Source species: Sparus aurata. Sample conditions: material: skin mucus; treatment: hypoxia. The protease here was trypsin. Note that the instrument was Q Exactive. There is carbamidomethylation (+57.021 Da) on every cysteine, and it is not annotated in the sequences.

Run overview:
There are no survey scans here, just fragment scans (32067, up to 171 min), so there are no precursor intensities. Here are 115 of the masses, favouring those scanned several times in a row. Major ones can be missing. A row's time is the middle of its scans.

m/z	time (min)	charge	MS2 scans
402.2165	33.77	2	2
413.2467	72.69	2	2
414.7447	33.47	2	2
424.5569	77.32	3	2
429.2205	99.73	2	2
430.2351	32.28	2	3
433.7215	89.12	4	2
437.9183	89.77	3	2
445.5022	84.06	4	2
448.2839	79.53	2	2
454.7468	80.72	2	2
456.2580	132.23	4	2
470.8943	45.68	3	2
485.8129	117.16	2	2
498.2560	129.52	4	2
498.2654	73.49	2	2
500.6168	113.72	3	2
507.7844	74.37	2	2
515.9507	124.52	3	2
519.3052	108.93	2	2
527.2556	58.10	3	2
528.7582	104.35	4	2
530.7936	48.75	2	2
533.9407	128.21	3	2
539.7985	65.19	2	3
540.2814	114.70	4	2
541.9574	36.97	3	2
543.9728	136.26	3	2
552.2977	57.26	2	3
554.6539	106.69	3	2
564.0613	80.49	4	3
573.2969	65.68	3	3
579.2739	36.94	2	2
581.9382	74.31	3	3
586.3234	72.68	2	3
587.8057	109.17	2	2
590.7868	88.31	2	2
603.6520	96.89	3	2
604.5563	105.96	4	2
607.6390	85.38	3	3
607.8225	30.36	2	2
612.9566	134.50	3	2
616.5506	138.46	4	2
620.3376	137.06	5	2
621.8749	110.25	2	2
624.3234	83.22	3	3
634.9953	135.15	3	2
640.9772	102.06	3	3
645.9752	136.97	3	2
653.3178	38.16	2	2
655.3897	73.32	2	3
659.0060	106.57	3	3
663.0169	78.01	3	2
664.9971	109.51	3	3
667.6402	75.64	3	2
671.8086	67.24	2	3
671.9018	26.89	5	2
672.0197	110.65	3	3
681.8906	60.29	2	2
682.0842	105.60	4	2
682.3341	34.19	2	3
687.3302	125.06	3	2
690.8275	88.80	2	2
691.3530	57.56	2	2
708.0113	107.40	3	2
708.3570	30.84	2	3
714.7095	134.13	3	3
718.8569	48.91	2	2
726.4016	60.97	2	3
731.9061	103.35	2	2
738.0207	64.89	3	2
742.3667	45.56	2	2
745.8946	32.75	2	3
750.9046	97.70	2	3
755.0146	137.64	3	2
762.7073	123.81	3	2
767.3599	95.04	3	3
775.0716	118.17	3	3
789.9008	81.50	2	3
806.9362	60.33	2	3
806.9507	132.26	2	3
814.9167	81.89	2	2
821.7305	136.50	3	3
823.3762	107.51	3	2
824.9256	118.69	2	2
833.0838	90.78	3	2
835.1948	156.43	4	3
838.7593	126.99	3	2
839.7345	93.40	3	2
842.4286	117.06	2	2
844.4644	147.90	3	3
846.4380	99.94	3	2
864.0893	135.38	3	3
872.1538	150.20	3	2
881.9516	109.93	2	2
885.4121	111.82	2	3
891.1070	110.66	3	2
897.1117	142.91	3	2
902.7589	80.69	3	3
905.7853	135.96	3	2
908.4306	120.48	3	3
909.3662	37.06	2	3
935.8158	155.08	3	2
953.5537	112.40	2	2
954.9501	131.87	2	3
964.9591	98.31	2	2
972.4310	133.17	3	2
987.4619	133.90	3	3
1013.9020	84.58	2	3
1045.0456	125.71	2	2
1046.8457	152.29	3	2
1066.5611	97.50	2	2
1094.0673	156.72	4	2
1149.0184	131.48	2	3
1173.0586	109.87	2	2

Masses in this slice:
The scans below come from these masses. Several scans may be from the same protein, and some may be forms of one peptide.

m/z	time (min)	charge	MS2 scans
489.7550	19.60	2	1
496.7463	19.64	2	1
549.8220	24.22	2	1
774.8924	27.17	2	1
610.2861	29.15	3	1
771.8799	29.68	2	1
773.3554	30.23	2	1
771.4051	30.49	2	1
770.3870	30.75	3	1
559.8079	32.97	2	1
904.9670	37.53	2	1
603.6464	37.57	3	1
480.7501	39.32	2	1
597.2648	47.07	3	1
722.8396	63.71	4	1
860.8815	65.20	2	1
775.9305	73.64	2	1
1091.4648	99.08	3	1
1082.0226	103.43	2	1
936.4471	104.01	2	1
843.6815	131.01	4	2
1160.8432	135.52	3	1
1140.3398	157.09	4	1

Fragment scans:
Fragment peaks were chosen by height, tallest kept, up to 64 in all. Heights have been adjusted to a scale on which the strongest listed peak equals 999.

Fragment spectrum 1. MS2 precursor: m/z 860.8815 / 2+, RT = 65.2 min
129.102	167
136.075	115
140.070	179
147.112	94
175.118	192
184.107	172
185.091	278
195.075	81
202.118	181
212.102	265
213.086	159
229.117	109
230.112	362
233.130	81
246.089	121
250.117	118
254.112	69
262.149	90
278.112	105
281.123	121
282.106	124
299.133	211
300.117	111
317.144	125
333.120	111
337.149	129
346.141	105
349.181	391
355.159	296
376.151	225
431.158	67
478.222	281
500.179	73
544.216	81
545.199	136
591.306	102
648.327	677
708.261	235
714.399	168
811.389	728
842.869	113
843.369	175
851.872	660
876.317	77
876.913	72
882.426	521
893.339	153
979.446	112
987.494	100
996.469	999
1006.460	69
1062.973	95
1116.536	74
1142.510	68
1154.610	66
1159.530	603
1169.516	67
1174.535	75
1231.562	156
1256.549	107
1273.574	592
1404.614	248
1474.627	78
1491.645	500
What each peak is: y9 at 996.469 | y7 at 811.389 | y6 at 648.327 | p-H2O^2 at 851.872 | y10 at 1159.530 | y11 at 1273.574 | y8 at 882.426 | y13 at 1491.645 | y3 at 349.181 | b2 at 230.112 | y4 at 478.222 | b2-H2O at 212.102 | y12 at 1404.614 | b6-NH3 at 708.261 | b3-H2O at 299.133 | y1 at 175.118 | a2 at 202.118 | b2-NH3 at 213.086 | b8-NH3 at 893.339 | b5-NH3 at 545.199 | b3 at 317.144 | internal MN at 246.089 | internal NY-CO at 250.117 | Imm-Y at 136.075 | y9-NH3 at 979.446 | internal SMN at 333.120 | b3-NH3 at 300.117 | y11-NH3 at 1256.549 | internal NY at 278.112 | y5 at 591.306 | y2 at 262.149 | b5-H2O at 544.216 | y13-NH3 at 1474.627 | y10-NH3 at 1142.510 | b4-NH3 at 431.158
Proposed sequence: QTSMNYNAYGLESSR 99%

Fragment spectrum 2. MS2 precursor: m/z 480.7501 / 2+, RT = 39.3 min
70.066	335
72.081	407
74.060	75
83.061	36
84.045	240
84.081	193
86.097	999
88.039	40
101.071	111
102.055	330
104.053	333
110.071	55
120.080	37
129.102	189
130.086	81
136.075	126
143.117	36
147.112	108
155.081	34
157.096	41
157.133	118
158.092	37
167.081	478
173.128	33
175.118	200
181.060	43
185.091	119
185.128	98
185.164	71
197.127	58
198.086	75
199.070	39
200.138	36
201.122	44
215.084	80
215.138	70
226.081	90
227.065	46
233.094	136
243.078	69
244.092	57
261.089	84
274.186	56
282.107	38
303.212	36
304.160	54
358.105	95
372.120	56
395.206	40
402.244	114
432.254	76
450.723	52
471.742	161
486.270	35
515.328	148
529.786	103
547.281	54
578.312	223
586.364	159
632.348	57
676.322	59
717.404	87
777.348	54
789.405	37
What each peak is: Imm-L/I at 86.097 | Imm-V at 72.081 | Imm-M at 104.053 | Imm-Q-NH3 at 84.045 | y1 at 175.118 | p-H2O^2 at 471.742 | y5 at 586.364 | y4 at 515.328 | internal AL-CO at 157.133 | y3 at 402.244 | a1 at 101.071 | internal AL at 185.128 | b3-NH3 at 358.105 | b2-H2O at 226.081 | y6 at 717.404 | b2 at 244.092 | y2 at 274.186 | b2-NH3 at 227.065 | Imm-D at 88.039 | y1-NH3 at 158.092
Proposed sequence: QDMALQVR 99%
Probable co-eluting peptide: EMEMELEDERK (3+, m/z 480.21): y1 at 147.112 | b2 at 261.089 | y2 at 303.212 | y3 at 432.254 | y4 at 547.281 | y5 at 676.322 | y6 at 789.405

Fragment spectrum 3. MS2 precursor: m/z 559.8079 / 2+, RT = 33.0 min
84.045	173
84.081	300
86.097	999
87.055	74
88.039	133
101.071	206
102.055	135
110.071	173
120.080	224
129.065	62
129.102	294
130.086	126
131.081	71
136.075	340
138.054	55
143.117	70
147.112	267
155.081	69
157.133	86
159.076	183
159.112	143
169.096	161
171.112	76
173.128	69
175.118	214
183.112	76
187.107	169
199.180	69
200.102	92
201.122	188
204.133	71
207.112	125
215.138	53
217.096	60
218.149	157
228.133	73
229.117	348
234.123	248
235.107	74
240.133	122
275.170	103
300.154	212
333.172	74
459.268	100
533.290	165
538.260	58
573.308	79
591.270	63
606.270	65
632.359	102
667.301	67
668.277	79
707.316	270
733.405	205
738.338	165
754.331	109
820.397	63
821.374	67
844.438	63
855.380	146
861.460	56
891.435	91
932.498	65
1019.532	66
What each peak is: Imm-L/I at 86.097 | Imm-K-NH3 at 84.081 | y1-H2O at 129.102 | y1 at 147.112 | internal IDA at 300.154 | Imm-Q at 101.071 | y7 at 733.405 | y2-NH3 at 201.122 | Imm-Q-NH3 at 84.045 | b2 at 187.107 | y5 at 533.290 | b2-H2O at 169.096 | y2 at 218.149 | a2 at 159.112 | Imm-D at 88.039 | y1-NH3 at 130.086 | b3-H2O at 240.133 | y6 at 632.359 | y3 at 333.172 | y10 at 1019.532 | y9 at 932.498 | y8-NH3 at 844.438 | y8 at 861.460
Proposed sequence: VSAQTVSIDAK 99%

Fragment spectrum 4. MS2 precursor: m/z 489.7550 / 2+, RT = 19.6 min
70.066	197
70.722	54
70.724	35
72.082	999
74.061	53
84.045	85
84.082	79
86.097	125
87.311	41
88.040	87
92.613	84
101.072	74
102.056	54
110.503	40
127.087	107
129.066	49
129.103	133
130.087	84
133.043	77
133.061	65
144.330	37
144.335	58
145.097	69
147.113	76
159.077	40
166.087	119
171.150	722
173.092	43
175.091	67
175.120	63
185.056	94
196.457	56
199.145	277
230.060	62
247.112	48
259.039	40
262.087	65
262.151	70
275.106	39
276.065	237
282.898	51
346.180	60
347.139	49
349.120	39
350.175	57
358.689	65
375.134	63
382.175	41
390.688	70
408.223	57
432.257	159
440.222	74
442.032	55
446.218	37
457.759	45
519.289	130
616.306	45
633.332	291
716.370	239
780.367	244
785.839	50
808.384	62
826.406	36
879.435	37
What each peak is: Imm-V at 72.082 | a2 at 171.150 | y6 at 633.332 | b2 at 199.145 | y7 at 780.367 | y7-CH4SO at 716.370 | y4 at 432.257 | y5 at 519.289 | Imm-L/I at 86.097 | y8^2 at 440.222 | y2 at 262.151 | y7^2 at 390.688 | internal M[Oxidation]N at 262.087 | y7-CH4SO^2 at 358.689 | y1 at 175.120 | b3 at 346.180 | y8-CH4SO^2 at 408.223 | internal VM[Oxidation] at 247.112 | p-CH4SO^2 at 457.759 | y6-NH3 at 616.306 | y7-NH3^2 at 382.175 | internal M[Oxidation]NS at 349.120 | y8 at 879.435
Proposed sequence: VVM[Oxidation]NSGISR 99%

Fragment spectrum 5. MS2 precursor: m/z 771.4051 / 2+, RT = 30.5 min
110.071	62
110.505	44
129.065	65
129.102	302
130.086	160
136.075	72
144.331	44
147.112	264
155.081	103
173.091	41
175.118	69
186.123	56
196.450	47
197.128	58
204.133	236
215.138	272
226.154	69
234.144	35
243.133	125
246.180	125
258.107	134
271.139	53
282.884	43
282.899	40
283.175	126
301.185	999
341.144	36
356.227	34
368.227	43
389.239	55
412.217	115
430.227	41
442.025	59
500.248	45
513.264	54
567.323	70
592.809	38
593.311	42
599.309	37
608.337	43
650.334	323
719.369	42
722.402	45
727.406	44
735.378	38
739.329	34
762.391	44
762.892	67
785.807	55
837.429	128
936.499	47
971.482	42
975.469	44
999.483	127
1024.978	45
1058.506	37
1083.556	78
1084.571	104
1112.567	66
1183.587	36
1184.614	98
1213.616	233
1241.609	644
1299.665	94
What each peak is: y3 at 301.185 | b11 at 1241.609 | y12^2 at 650.334 | y1-H2O at 129.102 | a2 at 215.138 | y1 at 147.112 | y2 at 204.133 | a11 at 1213.616 | y1-NH3 at 130.086 | y3-H2O at 283.175 | b2 at 243.133 | y4-H2O at 412.217 | a10 at 1084.571 | internal PG at 155.081 | y12 at 1299.665 | Imm-Y at 136.075 | b5 at 567.323 | p-H2O^2+i at 762.892 | b10 at 1112.567 | y2-H2O at 186.123 | y9 at 975.469 | p-H2O^2 at 762.391 | y11-H2O^2+i at 593.311 | y4 at 430.227 | y11-H2O^2 at 592.809
Proposed sequence: LEPARPTPSYEPGK 90%

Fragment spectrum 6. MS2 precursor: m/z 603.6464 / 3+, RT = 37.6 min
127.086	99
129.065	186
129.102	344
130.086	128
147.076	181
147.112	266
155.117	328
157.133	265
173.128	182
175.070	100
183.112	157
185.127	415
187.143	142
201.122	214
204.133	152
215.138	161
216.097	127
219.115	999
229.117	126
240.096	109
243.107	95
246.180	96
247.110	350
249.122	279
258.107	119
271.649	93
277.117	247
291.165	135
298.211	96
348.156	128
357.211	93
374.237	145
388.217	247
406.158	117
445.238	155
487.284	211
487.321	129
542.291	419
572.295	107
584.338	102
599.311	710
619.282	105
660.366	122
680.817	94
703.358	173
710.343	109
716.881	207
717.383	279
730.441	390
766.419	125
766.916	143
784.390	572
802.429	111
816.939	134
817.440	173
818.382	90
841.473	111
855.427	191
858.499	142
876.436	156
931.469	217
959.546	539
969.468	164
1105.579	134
What each peak is: y7 at 599.311 | y9 at 784.390 | y6 at 542.291 | b2 at 185.127 | y1-H2O at 129.102 | y1 at 147.112 | a2 at 157.133 | y4 at 388.217 | y10 at 855.427 | y11 at 969.468 | y5 at 445.238 | y2 at 204.133 | y3 at 291.165 | y1-NH3 at 130.086 | y8-NH3 at 710.343 | b6 at 584.338 | b3 at 298.211 | internal NAG at 243.107 | y6^2 at 271.649
Proposed sequence: LALSQAQQNAGQGPGPSGK 99%

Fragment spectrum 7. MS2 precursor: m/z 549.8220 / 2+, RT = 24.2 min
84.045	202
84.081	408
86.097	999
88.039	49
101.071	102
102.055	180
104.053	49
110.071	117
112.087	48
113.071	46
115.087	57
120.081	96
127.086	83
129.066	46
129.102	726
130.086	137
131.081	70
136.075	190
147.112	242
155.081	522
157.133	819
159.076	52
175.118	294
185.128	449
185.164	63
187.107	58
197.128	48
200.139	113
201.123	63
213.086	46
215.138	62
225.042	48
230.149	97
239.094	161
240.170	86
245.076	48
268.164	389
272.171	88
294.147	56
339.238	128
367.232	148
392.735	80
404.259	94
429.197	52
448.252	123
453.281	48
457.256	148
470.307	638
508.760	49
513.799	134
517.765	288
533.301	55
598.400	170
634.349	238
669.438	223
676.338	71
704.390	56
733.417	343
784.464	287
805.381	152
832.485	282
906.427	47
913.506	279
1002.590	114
What each peak is: Imm-L/I at 86.097 | a2 at 157.133 | y4 at 470.307 | b2 at 185.128 | Imm-K-NH3 at 84.081 | y1 at 175.118 | y7 at 784.464 | y8 at 913.506 | y6 at 669.438 | Imm-E-H2O at 84.045 | Imm-E at 102.055 | y5 at 598.400 | y8^2 at 457.256 | y9^2 at 513.799 | y8-H2O^2 at 448.252 | internal AK at 200.139 | y7^2 at 392.735 | b4 at 429.197 | Imm-D at 88.039 | Imm-R-NH3 at 112.087 | internal ED at 245.076 | y4-NH3 at 453.281 | internal PV at 197.128
Proposed sequence: ALEDAKPVVR with an M+1 precursor 99%

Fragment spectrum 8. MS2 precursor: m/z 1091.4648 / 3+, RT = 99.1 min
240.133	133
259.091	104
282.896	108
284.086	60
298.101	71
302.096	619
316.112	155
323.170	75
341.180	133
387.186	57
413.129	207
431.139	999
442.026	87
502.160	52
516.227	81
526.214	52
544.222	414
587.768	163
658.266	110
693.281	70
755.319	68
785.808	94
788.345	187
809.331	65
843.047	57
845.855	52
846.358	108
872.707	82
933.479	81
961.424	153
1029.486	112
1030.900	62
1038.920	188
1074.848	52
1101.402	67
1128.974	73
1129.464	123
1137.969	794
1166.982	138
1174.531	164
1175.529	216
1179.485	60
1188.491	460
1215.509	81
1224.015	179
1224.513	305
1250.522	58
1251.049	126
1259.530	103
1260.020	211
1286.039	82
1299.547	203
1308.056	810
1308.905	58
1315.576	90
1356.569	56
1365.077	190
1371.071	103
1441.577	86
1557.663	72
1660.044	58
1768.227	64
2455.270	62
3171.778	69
What each peak is: b4 at 431.139 | y23^2 at 1308.056 | y19^2 at 1137.969 | internal ADD at 302.096 | y20^2 at 1188.491 | b5 at 544.222 | y21^2+i at 1224.513 | y9+i at 1175.529 | b4-H2O at 413.129 | y23-NH3^2 at 1299.547 | y24^2 at 1365.077 | y17^2 at 1038.920 | y13^2 at 788.345 | y21^2 at 1224.015 | y9 at 1174.531 | y9^2 at 587.768 | b3 at 316.112 | internal PAA at 240.133 | internal PAAT at 341.180 | y19-NH3^2 at 1129.464 | b6 at 658.266 | y22^2 at 1259.530 | a5 at 516.227 | y21-NH3^2 at 1215.509 | y19-H2O^2 at 1128.974 | y13-H2O at 1557.663 | b3-H2O at 298.101 | b7 at 755.319 | b8-NH3 at 809.331 | y20-H2O^2 at 1179.485 | y22-H2O^2 at 1250.522 | y24-NH3^2 at 1356.569 | y14^2 at 845.855 | b5-H2O at 526.214 | internal PCED at 502.160
Proposed sequence: [Acetyl]-SADDLNPAATPTPCEDTQGDGRWMSMHNR 90%

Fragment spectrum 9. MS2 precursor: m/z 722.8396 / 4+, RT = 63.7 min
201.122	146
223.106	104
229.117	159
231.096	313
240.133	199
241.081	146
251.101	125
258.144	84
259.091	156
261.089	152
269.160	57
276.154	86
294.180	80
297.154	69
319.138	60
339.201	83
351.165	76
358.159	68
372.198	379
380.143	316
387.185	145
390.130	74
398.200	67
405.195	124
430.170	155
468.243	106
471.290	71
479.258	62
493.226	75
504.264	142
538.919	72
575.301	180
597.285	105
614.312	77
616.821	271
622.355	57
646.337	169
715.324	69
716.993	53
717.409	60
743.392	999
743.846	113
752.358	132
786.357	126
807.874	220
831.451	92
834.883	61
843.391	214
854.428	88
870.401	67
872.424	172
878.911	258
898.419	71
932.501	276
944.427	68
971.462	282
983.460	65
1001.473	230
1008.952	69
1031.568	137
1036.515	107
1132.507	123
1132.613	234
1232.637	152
What each peak is: y7 at 743.392 | y7^2 at 372.198 | internal EE-CO at 231.096 | b8 at 971.462 | b15^2 at 878.911 | y9 at 1001.473 | b13^2 at 807.874 | b14^2 at 843.391 | internal PAA at 240.133 | y5 at 575.301 | y8 at 872.424 | y6 at 646.337 | b2 at 229.117 | internal EE at 259.091 | internal ME at 261.089 | internal EE-H2O at 241.081 | a2 at 201.122 | y3-H2O at 387.185 | y4 at 504.264 | y3 at 405.195 | y10 at 1132.507 | b12^2 at 743.846 | b4-H2O at 468.243 | b5-NH3 at 597.285 | y8-H2O at 854.428 | y2 at 276.154 | y2-H2O at 258.144 | internal PAAV at 339.201 | b5 at 614.312 | internal MEE at 390.130 | b13^3 at 538.919 | b17^2 at 1008.952 | b16^2 at 944.427 | b3 at 358.159 | b15-NH3^2 at 870.401 | y9-H2O at 983.460 | b14-NH3^2 at 834.883
Proposed sequence: VEEKQEEVKEEEQAAMEEPAAVEEK 99%

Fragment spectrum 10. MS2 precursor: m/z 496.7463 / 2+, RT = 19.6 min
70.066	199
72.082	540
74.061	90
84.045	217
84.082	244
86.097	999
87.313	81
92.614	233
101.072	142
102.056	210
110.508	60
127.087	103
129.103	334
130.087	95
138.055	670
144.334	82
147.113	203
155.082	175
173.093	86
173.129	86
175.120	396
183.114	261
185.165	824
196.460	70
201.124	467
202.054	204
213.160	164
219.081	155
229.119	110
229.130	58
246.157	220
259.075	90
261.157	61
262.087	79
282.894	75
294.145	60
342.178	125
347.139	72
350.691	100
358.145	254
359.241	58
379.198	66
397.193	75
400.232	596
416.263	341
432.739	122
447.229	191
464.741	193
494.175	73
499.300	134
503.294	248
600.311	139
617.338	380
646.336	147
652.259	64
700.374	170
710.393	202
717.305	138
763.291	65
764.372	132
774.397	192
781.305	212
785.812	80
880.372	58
What each peak is: Imm-L/I at 86.097 | Imm-V at 72.082 | a2 at 201.124 | y1 at 175.120 | y6 at 617.338 | y4 at 416.263 | b3-H2O at 358.145 | y5 at 503.294 | y2 at 246.157 | Imm-E-H2O at 84.045 | a1 at 102.056 | y7-CH4SO at 700.374 | y6-NH3 at 600.311 | y7 at 764.372 | b2 at 229.119 | y2-NH3 at 229.130 | y3 at 359.241
Proposed sequence: EVM[Oxidation]NSGIAR 99%
Probable co-eluting peptide: AM[Oxidation]QM[Oxidation]VPQR (2+, m/z 496.74): b2 at 219.081 | b3 at 347.139 | y3 at 400.232 | b4 at 494.175 | y4 at 499.300 | y5 at 646.336 | y6 at 774.397

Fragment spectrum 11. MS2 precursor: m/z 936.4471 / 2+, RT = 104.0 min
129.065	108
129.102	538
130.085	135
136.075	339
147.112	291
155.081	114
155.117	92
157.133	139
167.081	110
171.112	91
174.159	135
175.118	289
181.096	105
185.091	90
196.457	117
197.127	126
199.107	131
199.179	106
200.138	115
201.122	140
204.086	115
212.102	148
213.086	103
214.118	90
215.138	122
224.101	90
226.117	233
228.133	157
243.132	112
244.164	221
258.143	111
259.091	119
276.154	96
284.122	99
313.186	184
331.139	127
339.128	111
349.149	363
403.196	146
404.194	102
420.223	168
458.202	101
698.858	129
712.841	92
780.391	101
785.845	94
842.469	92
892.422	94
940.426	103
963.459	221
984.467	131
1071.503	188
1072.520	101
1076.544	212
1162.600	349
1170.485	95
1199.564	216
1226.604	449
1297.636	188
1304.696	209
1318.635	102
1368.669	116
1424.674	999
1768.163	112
What each peak is: y12 at 1424.674 | b3 at 349.149 | y1 at 175.118 | y10 at 1199.564 | y9 at 1071.503 | y8 at 984.467 | b3-H2O at 331.139 | y12^2 at 712.841
Proposed sequence: FSNVPQQSFSAEFEVR 90%

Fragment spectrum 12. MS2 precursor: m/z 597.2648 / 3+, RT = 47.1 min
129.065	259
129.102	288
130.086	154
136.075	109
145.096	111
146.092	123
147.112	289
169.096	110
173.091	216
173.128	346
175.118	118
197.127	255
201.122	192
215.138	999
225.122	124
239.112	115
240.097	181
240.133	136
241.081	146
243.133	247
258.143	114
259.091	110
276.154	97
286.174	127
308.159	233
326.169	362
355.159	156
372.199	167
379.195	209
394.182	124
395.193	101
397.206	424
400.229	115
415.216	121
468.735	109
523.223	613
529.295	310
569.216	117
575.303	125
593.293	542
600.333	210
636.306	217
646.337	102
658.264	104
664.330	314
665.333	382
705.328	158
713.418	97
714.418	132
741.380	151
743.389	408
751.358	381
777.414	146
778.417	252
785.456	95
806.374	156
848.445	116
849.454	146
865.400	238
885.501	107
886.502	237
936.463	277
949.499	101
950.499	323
Compared with scan 9, this peptide measures about 1098.56 Da lighter. Recurring here: scan 9's y2, y5, y6, y7 and y7^2.
What each peak is: y7 at 743.389 | y1 at 147.112 | y1-H2O at 129.102 | y7^2 at 372.199 | y1-NH3 at 130.086 | b2-H2O at 241.081 | y5 at 575.303 | b5-H2O at 569.216 | y2-H2O at 258.143 | b2 at 259.091 | b6 at 658.264 | y6 at 646.337 | y2 at 276.154
Proposed sequence: EEEQAAMEEPAAVEEK 90%
Probable co-eluting peptide: EITALAPTTM[Oxidation]K (2+, m/z 596.32): b2 at 243.133 | y3 at 395.193 | b4 at 415.216 | y5 at 593.293 | y6 at 664.330 | y7 at 777.414 | y8 at 848.445 | y9 at 949.499

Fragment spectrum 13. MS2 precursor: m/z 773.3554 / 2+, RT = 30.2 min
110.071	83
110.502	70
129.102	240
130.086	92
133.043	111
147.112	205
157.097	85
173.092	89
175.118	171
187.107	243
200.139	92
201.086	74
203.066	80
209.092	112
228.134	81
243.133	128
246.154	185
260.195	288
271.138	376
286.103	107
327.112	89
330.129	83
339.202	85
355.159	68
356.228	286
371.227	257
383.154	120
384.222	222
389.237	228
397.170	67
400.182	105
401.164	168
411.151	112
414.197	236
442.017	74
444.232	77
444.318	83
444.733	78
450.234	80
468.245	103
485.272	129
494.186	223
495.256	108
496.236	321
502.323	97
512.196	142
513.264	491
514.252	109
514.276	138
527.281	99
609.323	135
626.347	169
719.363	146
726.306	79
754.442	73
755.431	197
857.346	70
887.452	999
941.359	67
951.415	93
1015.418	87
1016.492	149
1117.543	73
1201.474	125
What each peak is: y9 at 887.452 | y2 at 246.154 | y1 at 175.118 | internal PSDT at 401.164 | y10 at 1016.492 | y7 at 719.363 | b5-H2O at 512.196 | b12 at 1201.474 | b2-H2O at 209.092 | b4-H2O at 411.151 | y9^2+i at 444.733 | y9^2 at 444.232 | y11 at 1117.543
Proposed sequence: EPSDTEPASAESVAR 99%

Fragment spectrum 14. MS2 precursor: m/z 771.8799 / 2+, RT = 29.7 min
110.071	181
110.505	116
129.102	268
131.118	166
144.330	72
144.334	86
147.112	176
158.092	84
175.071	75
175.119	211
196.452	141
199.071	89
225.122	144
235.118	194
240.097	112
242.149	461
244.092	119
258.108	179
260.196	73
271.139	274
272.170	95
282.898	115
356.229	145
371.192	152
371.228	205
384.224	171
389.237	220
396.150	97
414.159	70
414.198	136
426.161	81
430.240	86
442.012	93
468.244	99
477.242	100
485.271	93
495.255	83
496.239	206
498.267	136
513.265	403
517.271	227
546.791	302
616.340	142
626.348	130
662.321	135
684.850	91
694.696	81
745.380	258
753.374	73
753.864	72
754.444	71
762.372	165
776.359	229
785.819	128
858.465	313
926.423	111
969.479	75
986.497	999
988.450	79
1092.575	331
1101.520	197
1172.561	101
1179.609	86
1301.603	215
What each peak is: y9 at 986.497 | b2 at 242.149 | y7 at 776.359 | y12 at 1301.603 | y1 at 175.119 | y10 at 1101.520 | b3 at 371.192 | b2-NH3 at 225.122 | y6 at 662.321 | y11 at 1172.561 | y4 at 477.242 | y1-NH3 at 158.092 | y9-NH3 at 969.479
Proposed sequence: IQEADPINGQSSQR 99%

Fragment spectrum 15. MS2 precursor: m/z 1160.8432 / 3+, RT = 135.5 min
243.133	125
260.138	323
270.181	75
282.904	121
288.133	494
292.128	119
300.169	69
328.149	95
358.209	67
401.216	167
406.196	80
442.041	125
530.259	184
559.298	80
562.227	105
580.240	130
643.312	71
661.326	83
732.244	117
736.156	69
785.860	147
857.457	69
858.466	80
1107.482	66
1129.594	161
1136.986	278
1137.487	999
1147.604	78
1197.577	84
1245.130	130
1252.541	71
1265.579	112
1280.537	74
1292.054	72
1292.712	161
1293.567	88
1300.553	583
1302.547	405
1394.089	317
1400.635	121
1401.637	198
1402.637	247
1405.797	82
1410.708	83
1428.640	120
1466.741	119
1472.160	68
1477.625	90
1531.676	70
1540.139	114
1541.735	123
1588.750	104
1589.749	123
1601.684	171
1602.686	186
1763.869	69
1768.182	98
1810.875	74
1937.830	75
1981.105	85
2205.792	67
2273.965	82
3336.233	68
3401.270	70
What each peak is: y10 at 1137.487 | y22^2 at 1300.553 | b2 at 288.133 | a2 at 260.138 | b22^2 at 1394.089 | y19^2 at 1136.986 | b4 at 530.259 | b3 at 401.216 | internal IE at 243.133 | y13 at 1541.735 | y12 at 1428.640 | internal PECETD at 732.244 | y11 at 1265.579 | internal PTE at 328.149 | internal IEY at 406.196 | y22-NH3^2 at 1292.054 | internal WI at 300.169
Proposed sequence: TWIEYWPTEPECETDIYKPTCSGMEEVK with an M+2 precursor 90%

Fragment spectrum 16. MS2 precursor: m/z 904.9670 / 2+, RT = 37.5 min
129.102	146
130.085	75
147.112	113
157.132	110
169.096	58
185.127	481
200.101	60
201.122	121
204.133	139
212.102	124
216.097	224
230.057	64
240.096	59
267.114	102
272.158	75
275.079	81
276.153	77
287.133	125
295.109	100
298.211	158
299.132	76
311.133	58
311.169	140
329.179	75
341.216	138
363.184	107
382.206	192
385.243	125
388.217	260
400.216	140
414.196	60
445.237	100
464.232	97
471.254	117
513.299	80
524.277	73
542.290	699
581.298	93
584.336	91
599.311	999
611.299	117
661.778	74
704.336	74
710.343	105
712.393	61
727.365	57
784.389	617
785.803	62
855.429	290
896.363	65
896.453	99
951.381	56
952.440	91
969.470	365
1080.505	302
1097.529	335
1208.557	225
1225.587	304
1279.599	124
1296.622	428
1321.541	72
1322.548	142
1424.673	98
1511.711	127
The same neutral mass as scan 6, in a different charge state and at about the same time. The peaks in common include that scan's y2, y4, y5, y6, y7, y9, y10 and y11.
What each peak is: y7 at 599.311 | y6 at 542.290 | y9 at 784.389 | b2 at 185.127 | y14 at 1296.622 | y11 at 969.470 | y12 at 1097.529 | y13 at 1225.587 | y12-NH3 at 1080.505 | y10 at 855.429 | y4 at 388.217 | y13-NH3 at 1208.557 | internal SQ at 216.097 | b3 at 298.211 | y1-H2O at 129.102 | internal ALSQ at 400.216 | internal LSQ-H2O at 311.169 | y2 at 204.133 | y16 at 1511.711 | internal SQA at 287.133 | b4 at 385.243 | internal GPG at 212.102 | y14-NH3 at 1279.599 | internal LS at 201.122 | y1 at 147.112 | a2 at 157.132 | y8-NH3 at 710.343 | y5 at 445.237 | p-NH3^2 at 896.453 | y15 at 1424.673 | y7-H2O at 581.298 | b6 at 584.336 | y11-NH3 at 952.440 | b5 at 513.299 | internal GPSG at 299.132 | internal LSQ at 329.179 | y1-NH3 at 130.085 | internal ALS at 272.158 | y15-NH3^2 at 704.336 | y6-H2O at 524.277 | b7 at 712.393 | internal QA at 200.101 | y8 at 727.365
Proposed sequence: LALSQAQQNAGQGPGPSGK 99%

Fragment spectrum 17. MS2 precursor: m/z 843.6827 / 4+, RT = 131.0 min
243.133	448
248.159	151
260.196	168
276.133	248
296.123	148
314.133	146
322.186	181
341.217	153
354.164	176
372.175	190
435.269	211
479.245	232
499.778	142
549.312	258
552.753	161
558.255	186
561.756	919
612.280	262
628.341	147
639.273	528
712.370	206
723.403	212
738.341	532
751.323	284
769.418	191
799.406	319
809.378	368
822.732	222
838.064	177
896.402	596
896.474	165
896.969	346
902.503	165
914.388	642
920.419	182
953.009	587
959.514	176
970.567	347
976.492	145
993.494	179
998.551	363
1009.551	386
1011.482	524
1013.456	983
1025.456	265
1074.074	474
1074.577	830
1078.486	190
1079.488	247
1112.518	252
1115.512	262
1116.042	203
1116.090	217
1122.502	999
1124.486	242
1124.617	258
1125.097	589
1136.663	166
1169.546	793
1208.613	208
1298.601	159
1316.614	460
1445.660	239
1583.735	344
What each peak is: y11 at 1122.502 | y11^2 at 561.756 | b19^2+i at 1074.577 | y9 at 896.402 | b17^2 at 953.009 | y7 at 738.341 | y6 at 639.273 | b9 at 1011.482 | b19^2 at 1074.074 | internal IE at 243.133 | b18^2 at 1009.551 | y8 at 809.378 | b7 at 799.406 | y10 at 1025.456 | y12^2 at 612.280 | b5 at 549.312 | y5 at 479.245 | b20-NH3^2 at 1116.090 | b4 at 435.269 | b6 at 712.370 | b27^3 at 993.494 | y11-H2O^2 at 552.753 | internal PES-H2O at 296.123 | internal PES at 314.133
Proposed sequence: AILHNYSPDPVTVRLDLIETPESAVCSSASK with an M+2 precursor 99%

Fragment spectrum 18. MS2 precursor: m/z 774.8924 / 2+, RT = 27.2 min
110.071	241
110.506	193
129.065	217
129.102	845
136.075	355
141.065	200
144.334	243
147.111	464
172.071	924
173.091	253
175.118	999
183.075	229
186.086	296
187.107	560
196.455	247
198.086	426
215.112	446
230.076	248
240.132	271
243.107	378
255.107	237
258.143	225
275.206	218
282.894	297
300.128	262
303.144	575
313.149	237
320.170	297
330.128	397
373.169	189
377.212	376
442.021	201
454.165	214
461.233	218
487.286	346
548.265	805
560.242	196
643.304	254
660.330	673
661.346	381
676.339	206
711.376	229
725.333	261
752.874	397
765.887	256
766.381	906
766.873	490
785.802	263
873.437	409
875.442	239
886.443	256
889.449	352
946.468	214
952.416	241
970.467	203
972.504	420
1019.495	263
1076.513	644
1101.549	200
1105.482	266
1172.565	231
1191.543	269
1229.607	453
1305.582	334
What each peak is: y1 at 175.118 | p-NH3^2 at 766.381 | y6 at 660.330 | b2-NH3 at 303.144 | y11 at 1229.607 | y9 at 972.504 | y8 at 873.437 | y3 at 377.212 | Imm-Y at 136.075 | b7 at 889.449 | b2 at 320.170 | p-H2O^2 at 765.887 | y6-NH3 at 643.304 | b10 at 1172.565 | b8 at 946.468 | b5 at 676.339 | y10 at 1101.549 | b4-NH3 at 560.242
Proposed sequence: YRQEVNVGPETTR 99%

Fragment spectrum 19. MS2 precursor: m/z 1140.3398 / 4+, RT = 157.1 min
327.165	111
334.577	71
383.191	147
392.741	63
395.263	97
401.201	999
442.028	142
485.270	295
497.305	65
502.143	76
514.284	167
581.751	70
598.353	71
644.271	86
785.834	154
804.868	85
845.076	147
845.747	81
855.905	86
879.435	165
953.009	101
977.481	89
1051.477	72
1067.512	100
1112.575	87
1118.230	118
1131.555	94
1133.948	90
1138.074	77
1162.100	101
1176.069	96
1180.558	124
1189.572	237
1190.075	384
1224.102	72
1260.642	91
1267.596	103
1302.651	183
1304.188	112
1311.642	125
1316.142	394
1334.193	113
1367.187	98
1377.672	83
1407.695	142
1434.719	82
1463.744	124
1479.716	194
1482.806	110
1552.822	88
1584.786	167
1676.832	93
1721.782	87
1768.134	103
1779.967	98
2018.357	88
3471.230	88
What each peak is: no assignments
Proposed sequence: no peptide assigned

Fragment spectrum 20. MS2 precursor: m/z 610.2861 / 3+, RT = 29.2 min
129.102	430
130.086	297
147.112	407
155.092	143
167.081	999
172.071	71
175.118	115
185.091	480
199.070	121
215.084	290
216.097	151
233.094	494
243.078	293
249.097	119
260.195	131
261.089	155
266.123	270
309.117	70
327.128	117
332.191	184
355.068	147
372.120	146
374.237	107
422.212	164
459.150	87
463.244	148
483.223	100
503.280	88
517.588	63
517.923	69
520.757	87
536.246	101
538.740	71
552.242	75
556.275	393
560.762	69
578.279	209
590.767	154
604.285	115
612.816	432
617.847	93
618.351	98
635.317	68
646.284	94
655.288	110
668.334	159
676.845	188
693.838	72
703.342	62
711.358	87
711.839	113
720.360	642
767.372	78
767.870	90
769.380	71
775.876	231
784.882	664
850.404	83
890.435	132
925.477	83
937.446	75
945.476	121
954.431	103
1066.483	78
What each peak is: y13^2 at 784.882 | y12^2 at 720.360 | a2 at 233.094 | y10^2 at 612.816 | y1-H2O at 129.102 | y1 at 147.112 | y9^2 at 556.275 | y1-NH3 at 130.086 | b2-H2O at 243.078 | y13-H2O^2 at 775.876 | y11^2 at 676.845 | y11-NH3^2 at 668.334 | b2 at 261.089 | internal SQ at 216.097 | y7^2 at 463.244 | b3-H2O at 372.120 | y2 at 260.195 | p-H2O^3 at 604.285 | y3 at 374.237 | y4 at 503.280 | y8^2 at 520.757 | b4-H2O at 459.150 | y12-H2O^2 at 711.358 | y14^2 at 850.404 | y7 at 925.477 | y6 at 769.380
Proposed sequence: EMESQLADRHEENLK 99%

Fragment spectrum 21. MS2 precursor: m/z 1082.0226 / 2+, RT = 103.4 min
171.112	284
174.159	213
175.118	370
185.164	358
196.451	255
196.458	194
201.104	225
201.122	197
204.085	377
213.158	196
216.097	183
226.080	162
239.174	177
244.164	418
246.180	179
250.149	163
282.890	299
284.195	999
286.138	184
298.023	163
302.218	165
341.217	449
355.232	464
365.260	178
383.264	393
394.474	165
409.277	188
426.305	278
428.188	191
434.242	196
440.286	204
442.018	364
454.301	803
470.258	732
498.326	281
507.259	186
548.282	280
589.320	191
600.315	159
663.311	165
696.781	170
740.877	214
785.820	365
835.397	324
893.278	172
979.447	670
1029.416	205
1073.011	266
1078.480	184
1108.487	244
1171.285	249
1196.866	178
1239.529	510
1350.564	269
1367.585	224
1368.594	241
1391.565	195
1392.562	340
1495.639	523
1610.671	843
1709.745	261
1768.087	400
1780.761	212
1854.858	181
What each peak is: b3 at 284.195 | y16 at 1610.671 | b5 at 454.301 | y10 at 979.447 | y15 at 1495.639 | y12 at 1239.529 | b4 at 383.264 | internal LV-CO at 185.164 | y8 at 835.397 | b2 at 171.112 | y5 at 548.282 | a5 at 426.305 | y13-NH3 at 1350.564 | p-H2O^2 at 1073.011 | y17 at 1709.745 | y11 at 1108.487 | y13+i at 1368.594 | y13 at 1367.585 | y18 at 1780.761 | y4 at 434.242 | internal LV at 213.158 | internal AVD at 286.138 | y2 at 246.180 | y6 at 663.311
Proposed sequence: GILVAVDGAQMEGSTADNGMVK 99%

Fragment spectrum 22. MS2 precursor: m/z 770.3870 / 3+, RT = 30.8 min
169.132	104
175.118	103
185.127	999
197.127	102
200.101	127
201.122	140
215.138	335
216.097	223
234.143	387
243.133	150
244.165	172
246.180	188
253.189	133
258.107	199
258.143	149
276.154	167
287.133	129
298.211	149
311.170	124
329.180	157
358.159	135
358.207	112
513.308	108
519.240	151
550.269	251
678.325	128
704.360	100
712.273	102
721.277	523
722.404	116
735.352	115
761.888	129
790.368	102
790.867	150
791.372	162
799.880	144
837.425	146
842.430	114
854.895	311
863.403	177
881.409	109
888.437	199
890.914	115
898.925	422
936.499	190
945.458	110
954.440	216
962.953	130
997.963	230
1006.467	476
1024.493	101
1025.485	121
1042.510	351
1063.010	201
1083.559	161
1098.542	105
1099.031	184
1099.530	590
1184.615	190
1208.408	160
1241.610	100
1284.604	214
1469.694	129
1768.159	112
Relative to scan 16, this peptide measures about 500.22 Da heavier. Recurring here: scan 16's b2 and b3. Shifted by that mass: scan 16's y2 to 704.360 (y6 here), y4 to 888.437 (y8 here), y5 to 945.458 (y9 here), y6 to 1042.510 (y10 here), y7 to 1099.530 (y11 here).
What each peak is: b2 at 185.127 | y11 at 1099.530 | y20^2 at 1006.467 | y18^2 at 898.925 | y10 at 1042.510 | y17-NH3^2 at 854.895 | y11^2 at 550.269 | y20-NH3^2 at 997.963 | internal SQ at 216.097 | y19-NH3^2 at 954.440 | y13 at 1284.604 | y21^2 at 1063.010 | y8 at 888.437 | y17^2 at 863.403 | y2 at 276.154 | y16-NH3^2+i at 791.372 | internal LSQ at 329.180 | y4 at 519.240 | y16-NH3^2 at 790.867 | y2-H2O at 258.143 | b3 at 298.211 | internal LS at 201.122 | y19^2 at 962.953 | internal SQA at 287.133 | y15 at 1469.694 | y14^2 at 678.325 | internal QA at 200.101 | internal LSQ-H2O at 311.170 | y10-NH3 at 1025.485 | y15^2 at 735.352 | y9 at 945.458 | y16-H2O^2 at 790.368 | y10-H2O at 1024.493 | y6 at 704.360
Proposed sequence: LALSQAQQNAGQGPGPSGKNEEK 99%

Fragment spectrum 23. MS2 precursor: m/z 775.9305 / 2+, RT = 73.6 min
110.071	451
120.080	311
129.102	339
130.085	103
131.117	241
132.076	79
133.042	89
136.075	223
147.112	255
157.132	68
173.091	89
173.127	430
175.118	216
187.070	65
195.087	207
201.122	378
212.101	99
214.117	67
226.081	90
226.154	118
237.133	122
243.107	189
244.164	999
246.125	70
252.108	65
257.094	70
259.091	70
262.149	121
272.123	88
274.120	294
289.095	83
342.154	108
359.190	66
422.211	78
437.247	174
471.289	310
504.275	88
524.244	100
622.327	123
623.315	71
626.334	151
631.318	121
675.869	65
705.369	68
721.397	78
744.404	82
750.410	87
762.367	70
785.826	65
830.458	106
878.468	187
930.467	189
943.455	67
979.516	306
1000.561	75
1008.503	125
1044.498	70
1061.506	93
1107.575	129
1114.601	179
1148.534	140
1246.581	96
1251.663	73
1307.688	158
What each peak is: y2 at 244.164 | Imm-H at 110.071 | a2 at 173.127 | b2 at 201.122 | y1-H2O at 129.102 | y1 at 147.112 | y11 at 1114.601 | b4 at 437.247 | b13 at 1307.688 | y12^2 at 626.334 | b6 at 622.327 | y2-H2O at 226.154 | y8 at 830.458 | y1-NH3 at 130.085 | b7 at 721.397 | internal VHNA at 422.211 | y10 at 1000.561 | y12 at 1251.663 | y3 at 359.190 | y13^2 at 675.869
Proposed sequence: TVVHNAVTSLGLDPK 99%
Probable co-eluting peptide: LCQSMGELCPNLK (2+, m/z 775.36): b2 at 274.120 | y4 at 471.289 | y5 at 631.318 | y6 at 744.404 | y8 at 930.467 | y9 at 1061.506 | y10 at 1148.534

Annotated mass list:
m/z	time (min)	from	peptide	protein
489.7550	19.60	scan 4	VVM[Oxidation]NSGISR	a variant or close relative of Complement C3-like (A0A671YCL8)
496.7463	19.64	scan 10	EVM[Oxidation]NSGIAR	Complement C3-like (A0A671YCL8)
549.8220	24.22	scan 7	ALEDAKPVVR with an M+1 precursor	Complement C3-like (A0A671YCL8)
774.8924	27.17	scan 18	YRQEVNVGPETTR	Complement C3-like (A0A671YCL8)
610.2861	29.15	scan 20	EMESQLADRHEENLK	Complement C3-like (A0A671YCL8)
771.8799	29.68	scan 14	IQEADPINGQSSQR	myo9b
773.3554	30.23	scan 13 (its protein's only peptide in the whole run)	EPSDTEPASAESVAR	[histone H3]-trimethyl-L-lysine(27) demethylase (A0A671YT51) (rests on one peptide)
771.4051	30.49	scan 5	LEPARPTPSYEPGK	Complement C3-like (A0A671YCL8)
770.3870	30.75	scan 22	LALSQAQQNAGQGPGPSGKNEEK	luc7l3
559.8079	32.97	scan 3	VSAQTVSIDAK	AP3D1
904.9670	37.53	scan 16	LALSQAQQNAGQGPGPSGK	luc7l3
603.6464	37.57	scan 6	LALSQAQQNAGQGPGPSGK	luc7l3
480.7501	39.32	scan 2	QDMALQVR	Keratin, type II cytoskeletal 8-like (A0A671XHD7) (or a close relative)
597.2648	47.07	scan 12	EEEQAAMEEPAAVEEK	Keratin, type II cytoskeletal 8-like (A0A671XHD7) (or a close relative)
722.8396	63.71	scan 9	VEEKQEEVKEEEQAAMEEPAAVEEK	Keratin, type II cytoskeletal 8-like (A0A671XHD7) (or a close relative)
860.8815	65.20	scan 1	QTSMNYNAYGLESSR	Keratin, type II cytoskeletal 8-like (A0A671XHD7) (or a close relative)
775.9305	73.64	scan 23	TVVHNAVTSLGLDPK	myo9b
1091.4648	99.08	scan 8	[Acetyl]-SADDLNPAATPTPCEDTQGDGRWMSMHNR	PAFAH1B3
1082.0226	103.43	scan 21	GILVAVDGAQMEGSTADNGMVK	Complement C3-like (A0A671YCL8)
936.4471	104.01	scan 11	FSNVPQQSFSAEFEVR	Complement C3-like (A0A671YCL8)
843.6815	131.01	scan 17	AILHNYSPDPVTVRLDLIETPESAVCSSASK with an M+2 precursor	Complement C3-like (A0A671YCL8)
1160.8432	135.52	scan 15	TWIEYWPTEPECETDIYKPTCSGMEEVK with an M+2 precursor	Complement C3-like (A0A671YCL8)
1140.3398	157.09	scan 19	unassigned	-

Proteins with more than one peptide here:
- Scans 1, 2, 9 and 12: 4 peptides of Keratin, type II cytoskeletal 8-like (LOC115583920, A0A671XHD7). These scans cover residues 434-441, 482-496 and 574-598 of its 613 residues.
- Scans 4, 5, 7, 10, 11, 15, 17, 18, 20 and 21: 10 peptides of Complement C3-like (LOC115576905, A0A671YCL8) or of its close relatives.
- Scans 6, 16 and 22: 2 peptides of LUC7-like 3 pre-mRNA splicing factor (luc7l3, A0A671UZ46). These scans cover residues 107-129 of its 474 residues.
- Scans 14 and 23: 2 peptides of Uncharacterized protein (myo9b, A0A671YW49). These scans cover residues 45-59 and 976-989 of its 1713 residues.